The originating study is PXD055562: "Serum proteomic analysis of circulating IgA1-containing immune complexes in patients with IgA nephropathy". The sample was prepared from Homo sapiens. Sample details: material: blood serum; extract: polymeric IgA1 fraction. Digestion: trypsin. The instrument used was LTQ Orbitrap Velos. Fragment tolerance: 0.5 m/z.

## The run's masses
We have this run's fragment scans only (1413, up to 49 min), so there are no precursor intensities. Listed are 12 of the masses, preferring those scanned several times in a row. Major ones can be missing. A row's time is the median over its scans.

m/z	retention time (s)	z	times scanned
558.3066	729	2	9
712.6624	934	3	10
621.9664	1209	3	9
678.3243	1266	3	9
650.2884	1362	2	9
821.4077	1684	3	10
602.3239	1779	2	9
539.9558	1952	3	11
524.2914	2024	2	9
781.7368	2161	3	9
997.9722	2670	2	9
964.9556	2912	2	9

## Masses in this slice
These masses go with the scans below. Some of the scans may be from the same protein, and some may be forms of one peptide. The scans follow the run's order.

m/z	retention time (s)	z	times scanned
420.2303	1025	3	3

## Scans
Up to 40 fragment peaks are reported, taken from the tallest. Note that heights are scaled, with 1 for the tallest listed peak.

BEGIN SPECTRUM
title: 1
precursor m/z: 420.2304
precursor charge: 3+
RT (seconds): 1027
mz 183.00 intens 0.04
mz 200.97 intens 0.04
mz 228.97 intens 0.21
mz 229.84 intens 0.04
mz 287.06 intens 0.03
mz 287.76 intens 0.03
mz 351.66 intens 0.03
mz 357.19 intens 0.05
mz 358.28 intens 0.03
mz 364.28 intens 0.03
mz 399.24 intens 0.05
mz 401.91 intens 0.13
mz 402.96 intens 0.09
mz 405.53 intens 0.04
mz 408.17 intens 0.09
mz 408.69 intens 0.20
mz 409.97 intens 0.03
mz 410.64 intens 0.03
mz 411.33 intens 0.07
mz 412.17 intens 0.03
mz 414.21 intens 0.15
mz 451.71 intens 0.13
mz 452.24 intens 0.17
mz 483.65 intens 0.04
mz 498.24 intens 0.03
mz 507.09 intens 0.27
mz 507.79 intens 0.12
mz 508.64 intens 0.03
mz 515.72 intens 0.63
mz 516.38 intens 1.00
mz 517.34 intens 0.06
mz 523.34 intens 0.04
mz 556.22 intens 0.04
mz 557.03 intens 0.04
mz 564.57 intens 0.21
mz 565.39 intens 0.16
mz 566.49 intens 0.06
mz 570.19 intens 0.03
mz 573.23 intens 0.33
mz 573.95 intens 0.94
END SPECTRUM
Likeliest peptide: EVSQKIGDNLR
Conf.: almost certain, 98%
Matched peaks:
a(2)	200.97
b(2)	228.97
y(3)	401.91
y(7)++	408.69
prec-H2O+++	414.21
y(9)++	515.72
y(5)	573.95

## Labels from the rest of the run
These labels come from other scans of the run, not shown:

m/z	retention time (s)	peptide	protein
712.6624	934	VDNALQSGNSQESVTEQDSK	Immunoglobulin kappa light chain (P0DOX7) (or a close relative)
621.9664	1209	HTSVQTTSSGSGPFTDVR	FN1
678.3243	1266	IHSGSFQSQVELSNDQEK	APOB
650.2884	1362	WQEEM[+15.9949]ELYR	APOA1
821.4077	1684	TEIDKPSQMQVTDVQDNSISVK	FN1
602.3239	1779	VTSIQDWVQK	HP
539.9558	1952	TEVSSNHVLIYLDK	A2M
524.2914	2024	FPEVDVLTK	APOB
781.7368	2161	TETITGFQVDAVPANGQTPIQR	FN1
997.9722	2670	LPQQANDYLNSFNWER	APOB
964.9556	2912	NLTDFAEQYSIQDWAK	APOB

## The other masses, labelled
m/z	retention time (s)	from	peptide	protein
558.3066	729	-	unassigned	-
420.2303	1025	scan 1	EVSQKIGDNLR	APOA4